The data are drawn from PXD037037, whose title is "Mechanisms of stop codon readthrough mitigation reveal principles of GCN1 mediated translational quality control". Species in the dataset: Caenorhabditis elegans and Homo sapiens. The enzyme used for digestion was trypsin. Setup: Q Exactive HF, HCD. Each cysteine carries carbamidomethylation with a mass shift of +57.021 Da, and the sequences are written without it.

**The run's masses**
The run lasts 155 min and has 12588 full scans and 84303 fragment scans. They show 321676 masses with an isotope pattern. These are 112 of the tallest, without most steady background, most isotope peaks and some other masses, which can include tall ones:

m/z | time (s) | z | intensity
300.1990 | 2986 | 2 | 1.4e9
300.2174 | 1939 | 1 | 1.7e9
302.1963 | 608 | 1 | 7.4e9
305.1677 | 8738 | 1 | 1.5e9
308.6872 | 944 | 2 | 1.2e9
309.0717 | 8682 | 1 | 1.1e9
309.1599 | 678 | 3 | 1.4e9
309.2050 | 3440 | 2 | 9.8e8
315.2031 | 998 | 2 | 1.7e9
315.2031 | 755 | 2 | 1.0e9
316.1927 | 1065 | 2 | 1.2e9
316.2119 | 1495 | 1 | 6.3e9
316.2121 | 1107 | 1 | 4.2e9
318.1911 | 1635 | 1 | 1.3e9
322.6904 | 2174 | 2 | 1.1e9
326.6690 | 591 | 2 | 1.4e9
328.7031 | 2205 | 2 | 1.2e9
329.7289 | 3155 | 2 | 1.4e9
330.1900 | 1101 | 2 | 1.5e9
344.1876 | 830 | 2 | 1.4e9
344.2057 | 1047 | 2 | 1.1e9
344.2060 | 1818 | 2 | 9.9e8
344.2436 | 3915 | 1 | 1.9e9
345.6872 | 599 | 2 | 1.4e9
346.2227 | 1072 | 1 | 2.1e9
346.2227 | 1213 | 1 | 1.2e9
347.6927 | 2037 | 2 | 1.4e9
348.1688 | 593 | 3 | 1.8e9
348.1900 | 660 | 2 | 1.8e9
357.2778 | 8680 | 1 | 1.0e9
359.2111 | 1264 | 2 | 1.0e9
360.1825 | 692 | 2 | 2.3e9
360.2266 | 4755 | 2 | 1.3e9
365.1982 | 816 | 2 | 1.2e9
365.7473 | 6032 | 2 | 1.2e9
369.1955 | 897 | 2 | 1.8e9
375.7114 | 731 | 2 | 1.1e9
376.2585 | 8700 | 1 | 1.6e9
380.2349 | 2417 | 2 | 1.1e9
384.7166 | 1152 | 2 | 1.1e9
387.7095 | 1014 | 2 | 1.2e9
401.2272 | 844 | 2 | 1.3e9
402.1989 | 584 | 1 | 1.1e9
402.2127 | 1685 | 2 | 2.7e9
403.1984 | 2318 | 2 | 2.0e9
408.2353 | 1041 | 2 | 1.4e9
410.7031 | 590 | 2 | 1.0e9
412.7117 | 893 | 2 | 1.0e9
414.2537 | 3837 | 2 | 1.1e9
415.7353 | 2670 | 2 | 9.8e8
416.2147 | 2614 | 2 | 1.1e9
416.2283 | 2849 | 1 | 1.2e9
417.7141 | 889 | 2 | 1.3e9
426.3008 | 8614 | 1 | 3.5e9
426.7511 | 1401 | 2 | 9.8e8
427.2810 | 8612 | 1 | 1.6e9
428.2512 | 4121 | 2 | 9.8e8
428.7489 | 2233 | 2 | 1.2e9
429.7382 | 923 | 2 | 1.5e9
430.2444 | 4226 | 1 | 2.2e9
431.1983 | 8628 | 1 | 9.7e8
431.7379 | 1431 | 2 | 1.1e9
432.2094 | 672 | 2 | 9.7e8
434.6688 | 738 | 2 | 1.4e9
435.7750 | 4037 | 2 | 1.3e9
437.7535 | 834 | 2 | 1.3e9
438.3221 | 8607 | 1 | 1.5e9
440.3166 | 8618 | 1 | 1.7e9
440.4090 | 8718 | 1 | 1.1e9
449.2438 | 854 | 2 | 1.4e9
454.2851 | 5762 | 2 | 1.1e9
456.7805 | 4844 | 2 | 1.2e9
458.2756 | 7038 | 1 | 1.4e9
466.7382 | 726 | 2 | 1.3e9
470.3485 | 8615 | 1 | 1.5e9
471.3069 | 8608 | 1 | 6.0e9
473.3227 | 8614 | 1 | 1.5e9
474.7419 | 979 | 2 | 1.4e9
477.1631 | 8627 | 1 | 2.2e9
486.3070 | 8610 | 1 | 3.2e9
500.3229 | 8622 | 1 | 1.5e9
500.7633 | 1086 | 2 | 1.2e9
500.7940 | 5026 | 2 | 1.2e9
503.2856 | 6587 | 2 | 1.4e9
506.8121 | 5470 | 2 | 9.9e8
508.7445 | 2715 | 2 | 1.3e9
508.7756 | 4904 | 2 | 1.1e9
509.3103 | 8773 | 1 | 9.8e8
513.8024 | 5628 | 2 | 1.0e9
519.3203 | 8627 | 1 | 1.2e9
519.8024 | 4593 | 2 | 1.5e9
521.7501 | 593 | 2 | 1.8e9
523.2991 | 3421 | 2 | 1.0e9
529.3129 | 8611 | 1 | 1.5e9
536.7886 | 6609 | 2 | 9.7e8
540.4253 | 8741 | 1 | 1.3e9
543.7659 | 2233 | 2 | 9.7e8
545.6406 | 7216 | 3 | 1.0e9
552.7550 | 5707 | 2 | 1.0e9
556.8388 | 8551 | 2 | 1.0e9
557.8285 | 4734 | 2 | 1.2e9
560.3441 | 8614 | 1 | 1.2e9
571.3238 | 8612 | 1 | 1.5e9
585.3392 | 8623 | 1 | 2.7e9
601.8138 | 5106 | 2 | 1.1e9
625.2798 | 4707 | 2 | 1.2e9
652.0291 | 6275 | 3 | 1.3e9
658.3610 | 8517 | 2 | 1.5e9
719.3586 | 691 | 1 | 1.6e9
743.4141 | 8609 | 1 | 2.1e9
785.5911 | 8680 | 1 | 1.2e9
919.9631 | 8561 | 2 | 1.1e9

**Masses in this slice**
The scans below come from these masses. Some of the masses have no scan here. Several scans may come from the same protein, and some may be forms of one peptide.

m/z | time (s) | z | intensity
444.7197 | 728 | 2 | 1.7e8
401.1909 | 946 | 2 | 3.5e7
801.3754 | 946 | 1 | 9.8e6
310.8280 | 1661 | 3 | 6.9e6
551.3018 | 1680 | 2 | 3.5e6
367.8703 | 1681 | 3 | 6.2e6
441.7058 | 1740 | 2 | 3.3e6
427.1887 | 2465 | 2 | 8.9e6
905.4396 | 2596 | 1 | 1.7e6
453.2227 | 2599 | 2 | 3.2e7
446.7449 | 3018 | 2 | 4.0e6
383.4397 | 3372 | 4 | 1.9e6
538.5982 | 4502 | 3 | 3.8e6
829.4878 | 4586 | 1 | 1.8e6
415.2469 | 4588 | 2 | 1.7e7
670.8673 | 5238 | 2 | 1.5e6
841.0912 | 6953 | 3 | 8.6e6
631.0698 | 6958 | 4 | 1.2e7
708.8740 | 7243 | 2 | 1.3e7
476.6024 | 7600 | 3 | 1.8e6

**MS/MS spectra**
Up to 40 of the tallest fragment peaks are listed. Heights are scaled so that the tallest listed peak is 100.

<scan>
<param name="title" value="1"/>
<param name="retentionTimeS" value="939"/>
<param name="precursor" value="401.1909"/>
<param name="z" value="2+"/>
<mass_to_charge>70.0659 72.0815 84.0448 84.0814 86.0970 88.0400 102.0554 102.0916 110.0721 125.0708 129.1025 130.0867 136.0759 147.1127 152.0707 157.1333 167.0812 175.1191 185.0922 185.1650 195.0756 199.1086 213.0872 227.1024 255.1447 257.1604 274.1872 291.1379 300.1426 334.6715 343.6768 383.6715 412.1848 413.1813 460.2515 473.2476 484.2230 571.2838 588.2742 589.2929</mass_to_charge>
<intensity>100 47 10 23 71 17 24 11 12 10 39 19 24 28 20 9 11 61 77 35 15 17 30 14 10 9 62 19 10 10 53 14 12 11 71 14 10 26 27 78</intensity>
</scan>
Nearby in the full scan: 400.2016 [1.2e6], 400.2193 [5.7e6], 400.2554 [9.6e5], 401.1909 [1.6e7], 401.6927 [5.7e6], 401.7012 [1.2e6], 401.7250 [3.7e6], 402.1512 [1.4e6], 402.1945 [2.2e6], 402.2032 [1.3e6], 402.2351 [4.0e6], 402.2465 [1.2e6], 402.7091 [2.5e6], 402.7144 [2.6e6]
Explained peaks: 70.0659 [immonium P], 589.2929 [y(5)], 185.0922 [a(2)], 460.2515 [y(4)], 274.1872 [y(2)], 175.1191 [y(1)], 343.6768 [y(6)++], 72.0815 [immonium V], 213.0872 [b(2)], 571.2838 [y(5)-H2O], 102.0554 [immonium E], 88.0400 [a(1)], 199.1086 [internal PE-CO], 195.0756 [b(2)-H2O], 227.1024 [internal PE], 84.0448 [immonium E-H2O], 334.6715 [y(6)-H2O++], 257.1604 [y(2)-NH3]
Likeliest peptide: DPEGEVR
Reliability: 90%
Other candidates: none
Protein: Probable serine/threonine-protein phosphatase PP2A regulatory subunit (paa-1, Q09543)

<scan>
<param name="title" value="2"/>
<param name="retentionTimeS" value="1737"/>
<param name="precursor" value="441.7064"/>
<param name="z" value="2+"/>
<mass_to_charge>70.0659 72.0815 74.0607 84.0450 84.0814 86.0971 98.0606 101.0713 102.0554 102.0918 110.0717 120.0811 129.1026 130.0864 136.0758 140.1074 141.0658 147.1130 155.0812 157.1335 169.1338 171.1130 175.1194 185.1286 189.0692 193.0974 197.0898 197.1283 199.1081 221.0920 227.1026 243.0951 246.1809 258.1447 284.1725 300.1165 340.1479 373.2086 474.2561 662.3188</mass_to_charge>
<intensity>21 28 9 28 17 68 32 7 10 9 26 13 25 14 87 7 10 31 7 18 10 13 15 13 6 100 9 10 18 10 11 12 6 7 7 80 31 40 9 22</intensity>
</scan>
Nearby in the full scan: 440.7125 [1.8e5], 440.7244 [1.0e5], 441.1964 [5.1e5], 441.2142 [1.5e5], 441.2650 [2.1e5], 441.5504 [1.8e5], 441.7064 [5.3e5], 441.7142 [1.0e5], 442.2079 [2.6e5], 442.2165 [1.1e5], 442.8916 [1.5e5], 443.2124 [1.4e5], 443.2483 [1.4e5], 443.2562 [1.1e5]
Explained peaks: 193.0974 [a(2)], 136.0758 [immonium Y], 373.2086 [y(3)], 147.1130 [y(1)], 84.0450 [immonium E-H2O], 129.1026 [y(1)-H2O], 662.3188 [y(6)], 70.0659 [immonium P], 84.0814 [immonium K-NH3], 130.0864 [y(1)-NH3], 221.0920 [b(2)], 102.0554 [immonium E], 474.2561 [y(4)], 74.0607 [immonium T], 258.1447 [y(2)-H2O]
Likeliest peptide: GYGMTPEK
Reliability: 99%
Other candidates: none
Protein: Large ribosomal subunit protein uL22m (mrpl-22, Q9XX18)

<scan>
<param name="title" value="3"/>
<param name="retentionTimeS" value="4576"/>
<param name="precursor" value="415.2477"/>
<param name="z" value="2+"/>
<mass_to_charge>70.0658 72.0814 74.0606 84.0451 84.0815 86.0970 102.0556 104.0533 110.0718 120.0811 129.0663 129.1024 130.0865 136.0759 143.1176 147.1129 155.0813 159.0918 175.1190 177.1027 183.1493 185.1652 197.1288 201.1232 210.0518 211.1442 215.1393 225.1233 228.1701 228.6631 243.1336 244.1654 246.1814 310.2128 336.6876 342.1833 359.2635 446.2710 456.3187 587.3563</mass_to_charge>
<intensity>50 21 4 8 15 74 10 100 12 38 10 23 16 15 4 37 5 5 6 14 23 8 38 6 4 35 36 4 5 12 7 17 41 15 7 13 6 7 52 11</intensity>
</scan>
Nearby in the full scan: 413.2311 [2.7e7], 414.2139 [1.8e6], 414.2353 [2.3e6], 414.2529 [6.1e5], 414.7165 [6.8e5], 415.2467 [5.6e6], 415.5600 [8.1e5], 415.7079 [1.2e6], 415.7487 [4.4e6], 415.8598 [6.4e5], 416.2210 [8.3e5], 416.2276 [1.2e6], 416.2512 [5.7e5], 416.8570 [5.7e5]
Explained peaks: 104.0533 [immonium M], 86.0970 [immonium L/I], 456.3187 [y(4)], 70.0658 [immonium P], 246.1814 [y(2)], 147.1129 [y(1)], 215.1393 [a(2)], 211.1442 [internal PI], 183.1493 [internal PI-CO], 129.1024 [y(1)-H2O], 72.0814 [immonium V], 130.0865 [y(1)-NH3], 310.2128 [internal PIV], 84.0815 [immonium K-NH3], 342.1833 [internal IMP], 228.6631 [y(4)++], 587.3563 [y(5)], 102.0556 [a(1)], 84.0451 [immonium E-H2O], 243.1336 [b(2)], 359.2635 [y(3)], 228.1701 [y(2)-H2O], 225.1233 [b(2)-H2O]
Likeliest peptide: EIMPIVK
Reliability: 99%
Other candidates: none
Protein: Probable serine/threonine-protein phosphatase PP2A regulatory subunit (paa-1, Q09543)

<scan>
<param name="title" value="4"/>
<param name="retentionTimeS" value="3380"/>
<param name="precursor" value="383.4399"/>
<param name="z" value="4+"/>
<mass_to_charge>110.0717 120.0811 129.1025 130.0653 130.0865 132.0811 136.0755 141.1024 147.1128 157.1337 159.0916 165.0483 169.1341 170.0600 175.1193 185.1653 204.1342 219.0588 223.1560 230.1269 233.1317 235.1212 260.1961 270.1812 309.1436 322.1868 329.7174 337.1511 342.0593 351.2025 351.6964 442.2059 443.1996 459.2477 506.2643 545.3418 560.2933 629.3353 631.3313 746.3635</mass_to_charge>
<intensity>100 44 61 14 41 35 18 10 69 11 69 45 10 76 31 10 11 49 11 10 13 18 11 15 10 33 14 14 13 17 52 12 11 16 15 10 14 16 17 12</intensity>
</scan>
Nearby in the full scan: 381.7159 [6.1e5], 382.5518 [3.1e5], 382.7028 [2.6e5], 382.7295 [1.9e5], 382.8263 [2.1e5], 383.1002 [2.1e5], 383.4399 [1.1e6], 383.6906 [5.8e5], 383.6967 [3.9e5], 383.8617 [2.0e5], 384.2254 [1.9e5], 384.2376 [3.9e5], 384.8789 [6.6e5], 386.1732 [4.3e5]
Explained peaks: 110.0717 [immonium H], 159.0916 [immonium W], 120.0811 [immonium F], 322.1868 [y(2)], 175.1193 [y(1)], 631.3313 [y(5)], 459.2477 [y(3)], 560.2933 [y(4)], 442.2059 [y(7)++], 746.3635 [y(6)], 230.1269 [y(3)++]
Likeliest peptide: WPHINHDATHFR
Reliability: 99%
Other candidates: none
Protein: Carboxylic ester hydrolase (cest-17, Q21266)

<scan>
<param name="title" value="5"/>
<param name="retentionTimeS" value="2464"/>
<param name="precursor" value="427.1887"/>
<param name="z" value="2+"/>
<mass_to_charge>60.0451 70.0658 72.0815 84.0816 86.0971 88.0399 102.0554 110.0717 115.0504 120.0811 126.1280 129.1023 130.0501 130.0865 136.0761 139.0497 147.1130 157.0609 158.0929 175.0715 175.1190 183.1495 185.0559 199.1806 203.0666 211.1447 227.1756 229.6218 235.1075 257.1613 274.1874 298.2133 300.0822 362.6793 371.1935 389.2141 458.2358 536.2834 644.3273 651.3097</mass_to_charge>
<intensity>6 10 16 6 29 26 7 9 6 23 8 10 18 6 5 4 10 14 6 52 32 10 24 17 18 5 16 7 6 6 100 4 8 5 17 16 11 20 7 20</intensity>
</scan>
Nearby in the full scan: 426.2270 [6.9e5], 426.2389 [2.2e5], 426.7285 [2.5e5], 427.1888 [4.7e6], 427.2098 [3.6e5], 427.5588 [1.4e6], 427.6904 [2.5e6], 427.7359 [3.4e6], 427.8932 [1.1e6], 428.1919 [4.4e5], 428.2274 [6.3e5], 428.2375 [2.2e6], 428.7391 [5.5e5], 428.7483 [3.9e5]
Explained peaks: 274.1874 [y(2)], 175.0715 [a(2)], 175.1190 [y(1)], 88.0399 [a(1)], 185.0559 [b(2)-H2O], 120.0811 [immonium F], 536.2834 [y(4)], 651.3097 [y(5)], 203.0666 [b(2)], 72.0815 [immonium V], 389.2141 [y(3)], 300.0822 [b(3)-H2O], 158.0929 [y(1)-NH3], 257.1613 [y(2)-NH3], 60.0451 [immonium S]
Likeliest peptide: DSDFDVR
Reliability: 99%
Other candidates: none
Protein: Probable serine/threonine-protein phosphatase PP2A regulatory subunit (paa-1, Q09543)

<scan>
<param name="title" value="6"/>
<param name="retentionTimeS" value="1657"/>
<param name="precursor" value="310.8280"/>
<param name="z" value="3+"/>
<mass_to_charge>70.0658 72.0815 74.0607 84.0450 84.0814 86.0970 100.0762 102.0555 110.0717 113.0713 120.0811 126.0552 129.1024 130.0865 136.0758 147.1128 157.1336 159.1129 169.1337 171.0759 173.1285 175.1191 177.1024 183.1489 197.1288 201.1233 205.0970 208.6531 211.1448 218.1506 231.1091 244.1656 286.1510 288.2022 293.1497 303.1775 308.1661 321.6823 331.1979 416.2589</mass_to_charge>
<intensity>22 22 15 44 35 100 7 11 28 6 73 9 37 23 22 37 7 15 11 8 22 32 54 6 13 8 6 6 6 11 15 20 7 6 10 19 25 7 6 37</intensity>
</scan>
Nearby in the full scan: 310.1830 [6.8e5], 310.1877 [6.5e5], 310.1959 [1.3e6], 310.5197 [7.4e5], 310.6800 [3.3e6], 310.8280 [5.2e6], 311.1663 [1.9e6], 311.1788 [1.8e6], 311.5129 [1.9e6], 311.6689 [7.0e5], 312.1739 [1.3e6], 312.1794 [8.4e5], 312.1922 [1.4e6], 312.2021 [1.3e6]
Explained peaks: 120.0811 [immonium F], 84.0450 [immonium E-H2O], 129.1024 [y(1)-H2O], 147.1128 [y(1)], 84.0814 [immonium K-NH3], 110.0717 [immonium H], 308.1661 [y(5)++], 130.0865 [y(1)-NH3], 70.0658 [immonium P], 72.0815 [immonium V], 244.1656 [y(2)], 74.0607 [y(1)++], 102.0555 [a(1)], 331.1979 [y(3)]
Likeliest peptide: ESVHFSPK
Reliability: 95%
Other candidates: none
Protein: Large ribosomal subunit protein uL22m (mrpl-22, Q9XX18)

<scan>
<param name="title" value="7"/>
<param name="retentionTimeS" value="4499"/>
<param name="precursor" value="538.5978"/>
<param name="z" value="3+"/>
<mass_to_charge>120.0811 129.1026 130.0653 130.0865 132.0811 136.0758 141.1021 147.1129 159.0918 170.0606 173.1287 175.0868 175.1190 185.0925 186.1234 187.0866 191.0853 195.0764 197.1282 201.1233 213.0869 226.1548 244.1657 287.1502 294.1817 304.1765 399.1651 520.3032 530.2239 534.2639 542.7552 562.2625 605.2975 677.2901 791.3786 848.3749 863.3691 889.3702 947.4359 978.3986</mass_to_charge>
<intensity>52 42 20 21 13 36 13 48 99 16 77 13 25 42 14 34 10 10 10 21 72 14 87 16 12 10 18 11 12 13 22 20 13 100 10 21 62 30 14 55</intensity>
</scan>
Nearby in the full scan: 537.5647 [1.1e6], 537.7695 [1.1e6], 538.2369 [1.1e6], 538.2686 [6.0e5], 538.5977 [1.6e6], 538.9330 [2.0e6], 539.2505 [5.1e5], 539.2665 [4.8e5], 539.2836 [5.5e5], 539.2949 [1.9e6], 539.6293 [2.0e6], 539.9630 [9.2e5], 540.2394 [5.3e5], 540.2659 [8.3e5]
Explained peaks: 173.1287 [a(2)], 175.1190 [y(1)], 542.7552 [y(9)++], 201.1233 [b(2)], 848.3749 [y(7)], 947.4359 [y(8)]
Likeliest peptide: SLTDLHVDEQDSVR
Reliability: 80%
Other candidates: something else, 20%
Protein: Probable serine/threonine-protein phosphatase PP2A regulatory subunit (paa-1, Q09543), if the peptide is right

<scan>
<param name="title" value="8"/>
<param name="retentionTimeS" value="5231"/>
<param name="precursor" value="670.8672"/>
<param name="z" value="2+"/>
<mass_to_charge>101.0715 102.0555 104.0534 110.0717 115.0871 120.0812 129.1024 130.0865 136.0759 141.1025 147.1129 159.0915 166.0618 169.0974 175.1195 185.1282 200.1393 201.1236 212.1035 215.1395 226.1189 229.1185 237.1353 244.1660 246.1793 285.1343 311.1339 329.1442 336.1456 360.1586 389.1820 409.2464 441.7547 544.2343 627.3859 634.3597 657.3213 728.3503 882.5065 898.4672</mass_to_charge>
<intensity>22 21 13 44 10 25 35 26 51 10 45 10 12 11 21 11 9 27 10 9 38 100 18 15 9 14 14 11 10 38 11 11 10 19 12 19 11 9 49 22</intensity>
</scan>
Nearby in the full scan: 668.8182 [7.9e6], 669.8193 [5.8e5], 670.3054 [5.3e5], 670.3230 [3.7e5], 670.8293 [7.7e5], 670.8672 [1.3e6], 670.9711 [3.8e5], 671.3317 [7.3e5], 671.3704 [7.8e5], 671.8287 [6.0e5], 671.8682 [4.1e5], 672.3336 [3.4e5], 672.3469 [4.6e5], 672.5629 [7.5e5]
Explained peaks: -
Likeliest peptide: no confident match

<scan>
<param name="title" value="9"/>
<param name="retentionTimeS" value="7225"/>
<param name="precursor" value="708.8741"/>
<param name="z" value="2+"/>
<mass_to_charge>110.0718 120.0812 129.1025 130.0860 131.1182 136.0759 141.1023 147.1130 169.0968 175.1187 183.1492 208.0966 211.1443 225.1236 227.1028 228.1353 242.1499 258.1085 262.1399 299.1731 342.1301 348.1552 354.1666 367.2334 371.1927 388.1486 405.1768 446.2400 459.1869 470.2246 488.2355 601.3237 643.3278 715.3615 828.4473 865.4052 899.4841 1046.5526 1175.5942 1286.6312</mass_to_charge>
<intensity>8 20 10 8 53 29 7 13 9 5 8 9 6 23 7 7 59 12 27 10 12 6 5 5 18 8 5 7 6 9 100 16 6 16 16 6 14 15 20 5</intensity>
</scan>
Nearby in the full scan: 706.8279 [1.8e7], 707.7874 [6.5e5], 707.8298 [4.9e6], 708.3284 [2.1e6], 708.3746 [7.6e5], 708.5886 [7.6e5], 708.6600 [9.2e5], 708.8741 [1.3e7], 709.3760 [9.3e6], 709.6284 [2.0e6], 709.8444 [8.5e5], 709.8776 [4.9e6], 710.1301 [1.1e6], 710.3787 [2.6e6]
Explained peaks: 488.2355 [y(4)], 242.1499 [b(2)], 262.1399 [y(2)], 225.1236 [b(2)-NH3], 120.0812 [immonium F], 1175.5942 [y(10)], 371.1927 [b(3)], 715.3615 [y(6)], 601.3237 [y(5)], 828.4473 [y(7)], 1046.5526 [y(9)], 899.4841 [y(8)], 147.1130 [y(1)], 342.1301 [internal PED], 258.1085 [internal QE], 129.1025 [y(1)-H2O], 299.1731 [internal ALN], 470.2246 [y(4)-H2O], 183.1492 [internal LP-CO], 130.0860 [y(1)-NH3], 228.1353 [internal LN], 446.2400 [internal FALN], 227.1028 [internal PE], 643.3278 [y(11)-H2O++], 348.1552 [internal EFA], 211.1443 [internal LP], 1286.6312 [y(11)-NH3], 405.1768 [internal QEF], 354.1666 [b(3)-NH3]
Likeliest peptide: LQEFALNLPEDK
Reliability: 99%
Other candidates: none
Protein: Probable serine/threonine-protein phosphatase PP2A regulatory subunit (paa-1, Q09543)

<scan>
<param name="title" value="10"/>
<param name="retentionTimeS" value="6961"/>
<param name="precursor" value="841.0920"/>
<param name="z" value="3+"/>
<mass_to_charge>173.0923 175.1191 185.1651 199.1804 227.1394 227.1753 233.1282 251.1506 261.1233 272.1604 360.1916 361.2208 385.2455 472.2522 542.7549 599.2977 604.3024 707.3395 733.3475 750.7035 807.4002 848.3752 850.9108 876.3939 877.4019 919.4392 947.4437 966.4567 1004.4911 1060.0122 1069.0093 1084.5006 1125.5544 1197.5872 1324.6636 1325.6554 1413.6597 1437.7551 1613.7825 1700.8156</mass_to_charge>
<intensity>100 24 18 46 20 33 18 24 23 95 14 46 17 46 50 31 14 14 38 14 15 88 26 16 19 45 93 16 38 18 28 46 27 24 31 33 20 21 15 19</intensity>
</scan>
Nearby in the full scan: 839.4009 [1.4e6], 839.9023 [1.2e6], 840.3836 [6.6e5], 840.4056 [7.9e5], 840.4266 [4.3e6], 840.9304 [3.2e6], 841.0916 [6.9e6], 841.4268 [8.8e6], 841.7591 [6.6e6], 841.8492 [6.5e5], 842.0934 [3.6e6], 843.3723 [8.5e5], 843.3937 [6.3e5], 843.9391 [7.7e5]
Explained peaks: 173.0923 [b(2)], 272.1604 [b(3)], 947.4437 [y(8)], 848.3752 [y(7)], 542.7549 [y(9)++], 361.2208 [y(3)], 1084.5006 [y(9)], 919.4392 [y(16)++], 1004.4911 [y(18)++], 733.3475 [y(6)], 1325.6554 [b(13) M+1], 1324.6636 [b(13)], 599.2977 [y(10)++], 1069.0093 [y(19)++], 1125.5544 [y(20)++], 850.9108 [y(15)++], 251.1506 [internal LH], 175.1191 [y(1)], 1197.5872 [y(10)], 1437.7551 [b(14)], 1413.6597 [y(12)], 1700.8156 [y(15)], 1060.0122 [y(19)-H2O++], 385.2455 [b(4)], 807.4002 [y(14)++], 1613.7825 [y(14)], 604.3024 [y(5)], 750.7035 [y(20)+++], 707.3395 [y(12)++]
Likeliest peptide: TAVIEGLHSSLTDLHVDEQDSVR
Reliability: 99%
Other candidates: none
Protein: Probable serine/threonine-protein phosphatase PP2A regulatory subunit (paa-1, Q09543)

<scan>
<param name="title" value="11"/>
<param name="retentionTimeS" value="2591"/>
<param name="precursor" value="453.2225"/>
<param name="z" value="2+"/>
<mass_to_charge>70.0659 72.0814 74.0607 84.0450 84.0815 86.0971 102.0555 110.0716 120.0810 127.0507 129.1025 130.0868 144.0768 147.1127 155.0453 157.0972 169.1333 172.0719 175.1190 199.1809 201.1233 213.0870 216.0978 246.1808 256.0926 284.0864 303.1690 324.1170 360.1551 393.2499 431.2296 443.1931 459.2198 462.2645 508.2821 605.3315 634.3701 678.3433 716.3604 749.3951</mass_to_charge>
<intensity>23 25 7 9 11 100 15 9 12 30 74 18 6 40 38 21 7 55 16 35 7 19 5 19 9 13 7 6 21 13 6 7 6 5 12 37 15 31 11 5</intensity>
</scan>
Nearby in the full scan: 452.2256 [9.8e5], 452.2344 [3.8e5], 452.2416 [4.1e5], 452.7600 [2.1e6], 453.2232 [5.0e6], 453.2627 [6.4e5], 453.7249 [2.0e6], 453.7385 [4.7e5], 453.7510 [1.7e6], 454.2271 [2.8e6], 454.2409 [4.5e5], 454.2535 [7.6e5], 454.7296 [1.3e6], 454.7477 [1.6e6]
Explained peaks: 129.1025 [y(1)-H2O], 172.0719 [b(2)], 147.1127 [y(1)], 155.0453 [b(2)-NH3], 605.3315 [y(5)], 72.0814 [immonium V], 70.0659 [immonium P], 360.1551 [internal PDF], 246.1808 [y(2)], 213.0870 [internal PD], 130.0868 [y(1)-NH3], 102.0555 [immonium E], 393.2499 [y(3)], 284.0864 [b(3)-NH3], 508.2821 [y(4)], 120.0810 [immonium F], 716.3604 [y(6)-H2O], 84.0815 [immonium K-NH3], 84.0450 [immonium E-H2O], 303.1690 [y(5)++], 144.0768 [a(2)]
Likeliest peptide: GNEPDFVK
Reliability: 99%
Other candidates: none
Protein: SXP/RAL-2 family protein Ani s 5-like cation-binding domain-containing protein (srlf-31, Q23614)

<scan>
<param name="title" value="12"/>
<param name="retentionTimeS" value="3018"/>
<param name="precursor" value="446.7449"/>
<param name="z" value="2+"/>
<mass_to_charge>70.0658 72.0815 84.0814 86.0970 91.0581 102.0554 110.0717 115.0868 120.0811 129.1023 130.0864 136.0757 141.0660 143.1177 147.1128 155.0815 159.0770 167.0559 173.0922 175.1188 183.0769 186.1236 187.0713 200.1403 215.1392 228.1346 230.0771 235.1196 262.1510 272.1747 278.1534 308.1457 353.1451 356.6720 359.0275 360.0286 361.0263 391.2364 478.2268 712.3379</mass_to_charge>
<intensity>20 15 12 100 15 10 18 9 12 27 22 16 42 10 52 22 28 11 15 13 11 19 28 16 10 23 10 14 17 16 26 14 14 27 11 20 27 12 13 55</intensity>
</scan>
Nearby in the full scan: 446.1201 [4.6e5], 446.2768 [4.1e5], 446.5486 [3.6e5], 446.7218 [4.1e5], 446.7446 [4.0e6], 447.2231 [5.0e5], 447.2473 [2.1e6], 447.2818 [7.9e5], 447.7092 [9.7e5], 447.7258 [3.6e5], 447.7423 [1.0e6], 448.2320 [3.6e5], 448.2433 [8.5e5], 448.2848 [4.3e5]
Explained peaks: 86.0970 [immonium L/I], 147.1128 [y(1)], 129.1023 [y(1)-H2O], 278.1534 [y(2)], 130.0864 [y(1)-NH3], 173.0922 [a(2)], 84.0814 [immonium K-NH3], 391.2364 [y(3)], 183.0769 [b(2)-H2O], 102.0554 [a(1)]
Likeliest peptide: EASTLIMK
Reliability: 90%
Other candidates: none
Protein: Probable serine/threonine-protein phosphatase PP2A regulatory subunit (paa-1, Q09543)

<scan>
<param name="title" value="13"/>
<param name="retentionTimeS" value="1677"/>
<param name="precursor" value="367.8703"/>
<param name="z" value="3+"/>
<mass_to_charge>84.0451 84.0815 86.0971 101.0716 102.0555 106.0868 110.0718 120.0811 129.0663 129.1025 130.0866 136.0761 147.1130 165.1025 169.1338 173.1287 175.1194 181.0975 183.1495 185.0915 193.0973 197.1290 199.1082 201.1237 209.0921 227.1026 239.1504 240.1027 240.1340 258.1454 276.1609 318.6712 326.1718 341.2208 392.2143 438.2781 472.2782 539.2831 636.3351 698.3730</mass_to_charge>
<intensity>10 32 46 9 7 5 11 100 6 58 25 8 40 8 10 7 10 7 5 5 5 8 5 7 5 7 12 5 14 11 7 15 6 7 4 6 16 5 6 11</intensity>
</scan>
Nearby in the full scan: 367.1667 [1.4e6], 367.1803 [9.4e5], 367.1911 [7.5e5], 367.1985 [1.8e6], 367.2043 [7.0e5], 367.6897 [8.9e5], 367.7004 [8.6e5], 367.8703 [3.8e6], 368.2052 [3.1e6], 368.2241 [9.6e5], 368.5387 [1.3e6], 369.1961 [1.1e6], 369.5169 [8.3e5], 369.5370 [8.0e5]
Explained peaks: 120.0811 [immonium F], 129.1025 [y(1)-H2O], 147.1130 [y(1)], 84.0815 [immonium K-NH3], 130.0866 [y(1)-NH3], 472.2782 [y(4)], 258.1454 [y(2)-H2O], 698.3730 [y(6)], 84.0451 [immonium E-H2O], 101.0716 [immonium Q], 102.0555 [immonium E], 276.1609 [y(2)], 326.1718 [internal EPV]
Likeliest peptide: FQKPEPVEK
Reliability: 99%
Other candidates: none
Protein: Carboxylic ester hydrolase (cest-17, Q21266)

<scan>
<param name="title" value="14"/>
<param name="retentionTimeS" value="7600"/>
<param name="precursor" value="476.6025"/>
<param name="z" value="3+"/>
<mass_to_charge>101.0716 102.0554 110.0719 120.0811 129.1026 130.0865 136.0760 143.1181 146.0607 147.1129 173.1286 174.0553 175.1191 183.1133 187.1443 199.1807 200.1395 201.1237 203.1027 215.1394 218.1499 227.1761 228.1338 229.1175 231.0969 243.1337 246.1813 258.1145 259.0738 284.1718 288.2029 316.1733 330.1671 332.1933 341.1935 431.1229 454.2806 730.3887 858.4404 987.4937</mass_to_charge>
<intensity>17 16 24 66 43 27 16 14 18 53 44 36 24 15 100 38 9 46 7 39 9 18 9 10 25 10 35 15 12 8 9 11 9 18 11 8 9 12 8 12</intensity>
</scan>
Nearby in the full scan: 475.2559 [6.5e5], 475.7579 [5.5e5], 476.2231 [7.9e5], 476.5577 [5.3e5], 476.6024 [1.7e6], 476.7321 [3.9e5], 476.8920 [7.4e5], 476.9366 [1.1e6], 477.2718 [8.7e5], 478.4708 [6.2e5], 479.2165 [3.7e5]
Explained peaks: 187.1443 [a(2)], 120.0811 [immonium F], 147.1129 [y(1)], 129.1026 [y(1)-H2O], 215.1394 [b(2)], 199.1807 [internal LL-CO], 130.0865 [y(1)-NH3], 110.0719 [immonium H], 227.1761 [internal LL], 101.0716 [immonium Q], 102.0554 [immonium E], 730.3887 [y(6)], 987.4937 [y(8)], 341.1935 [y(3)], 243.1337 [internal LE], 454.2806 [y(4)], 284.1718 [y(2)], 858.4404 [y(7)]
Likeliest peptide: TLLLEQFELGHK
Reliability: 99%
Other candidates: none
Protein: Putative sarcosine oxidase (C15B12.1, Q18006)

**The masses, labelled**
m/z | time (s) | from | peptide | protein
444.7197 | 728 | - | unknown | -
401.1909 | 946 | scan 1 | DPEGEVR | paa-1
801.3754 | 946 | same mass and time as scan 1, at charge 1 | DPEGEVR | paa-1
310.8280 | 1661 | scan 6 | ESVHFSPK | mrpl-22
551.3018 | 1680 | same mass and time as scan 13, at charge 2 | FQKPEPVEK | cest-17
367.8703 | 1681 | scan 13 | FQKPEPVEK | cest-17
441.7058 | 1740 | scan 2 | GYGMTPEK | mrpl-22
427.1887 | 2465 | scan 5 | DSDFDVR | paa-1
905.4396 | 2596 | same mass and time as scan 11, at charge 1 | GNEPDFVK | srlf-31
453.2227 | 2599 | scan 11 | GNEPDFVK | srlf-31
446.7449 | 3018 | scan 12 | EASTLIMK | paa-1
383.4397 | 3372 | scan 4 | WPHINHDATHFR | cest-17
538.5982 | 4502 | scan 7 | SLTDLHVDEQDSVR (uncertain) | paa-1, if the peptide is right
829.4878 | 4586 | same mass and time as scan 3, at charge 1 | EIMPIVK | paa-1
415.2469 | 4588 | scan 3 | EIMPIVK | paa-1
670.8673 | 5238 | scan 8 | unknown | -
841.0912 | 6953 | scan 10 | TAVIEGLHSSLTDLHVDEQDSVR | paa-1
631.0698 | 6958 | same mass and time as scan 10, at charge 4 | TAVIEGLHSSLTDLHVDEQDSVR | paa-1
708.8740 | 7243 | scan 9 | LQEFALNLPEDK | paa-1
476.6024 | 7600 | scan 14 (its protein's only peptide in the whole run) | TLLLEQFELGHK | C15B12.1 (rests on one peptide)

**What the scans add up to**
- Scans 1, 3, 5, 9, 10 and 12: 6 peptides of Probable serine/threonine-protein phosphatase PP2A regulatory subunit (paa-1, Q09543). These scans cover residues 201-223, 295-301, 308-319, 462-469, 522-528 and 572-578 of its 590 residues. Scan 7 may belong here too.
- Scans 2 and 6: 2 peptides of Large ribosomal subunit protein uL22m (mrpl-22, Q9XX18). These scans cover residues 85-92 and 123-130 of its 260 residues.
- Scans 4 and 13: 2 peptides of Carboxylic ester hydrolase (cest-17, Q21266). These scans cover residues 63-83 of its 571 residues.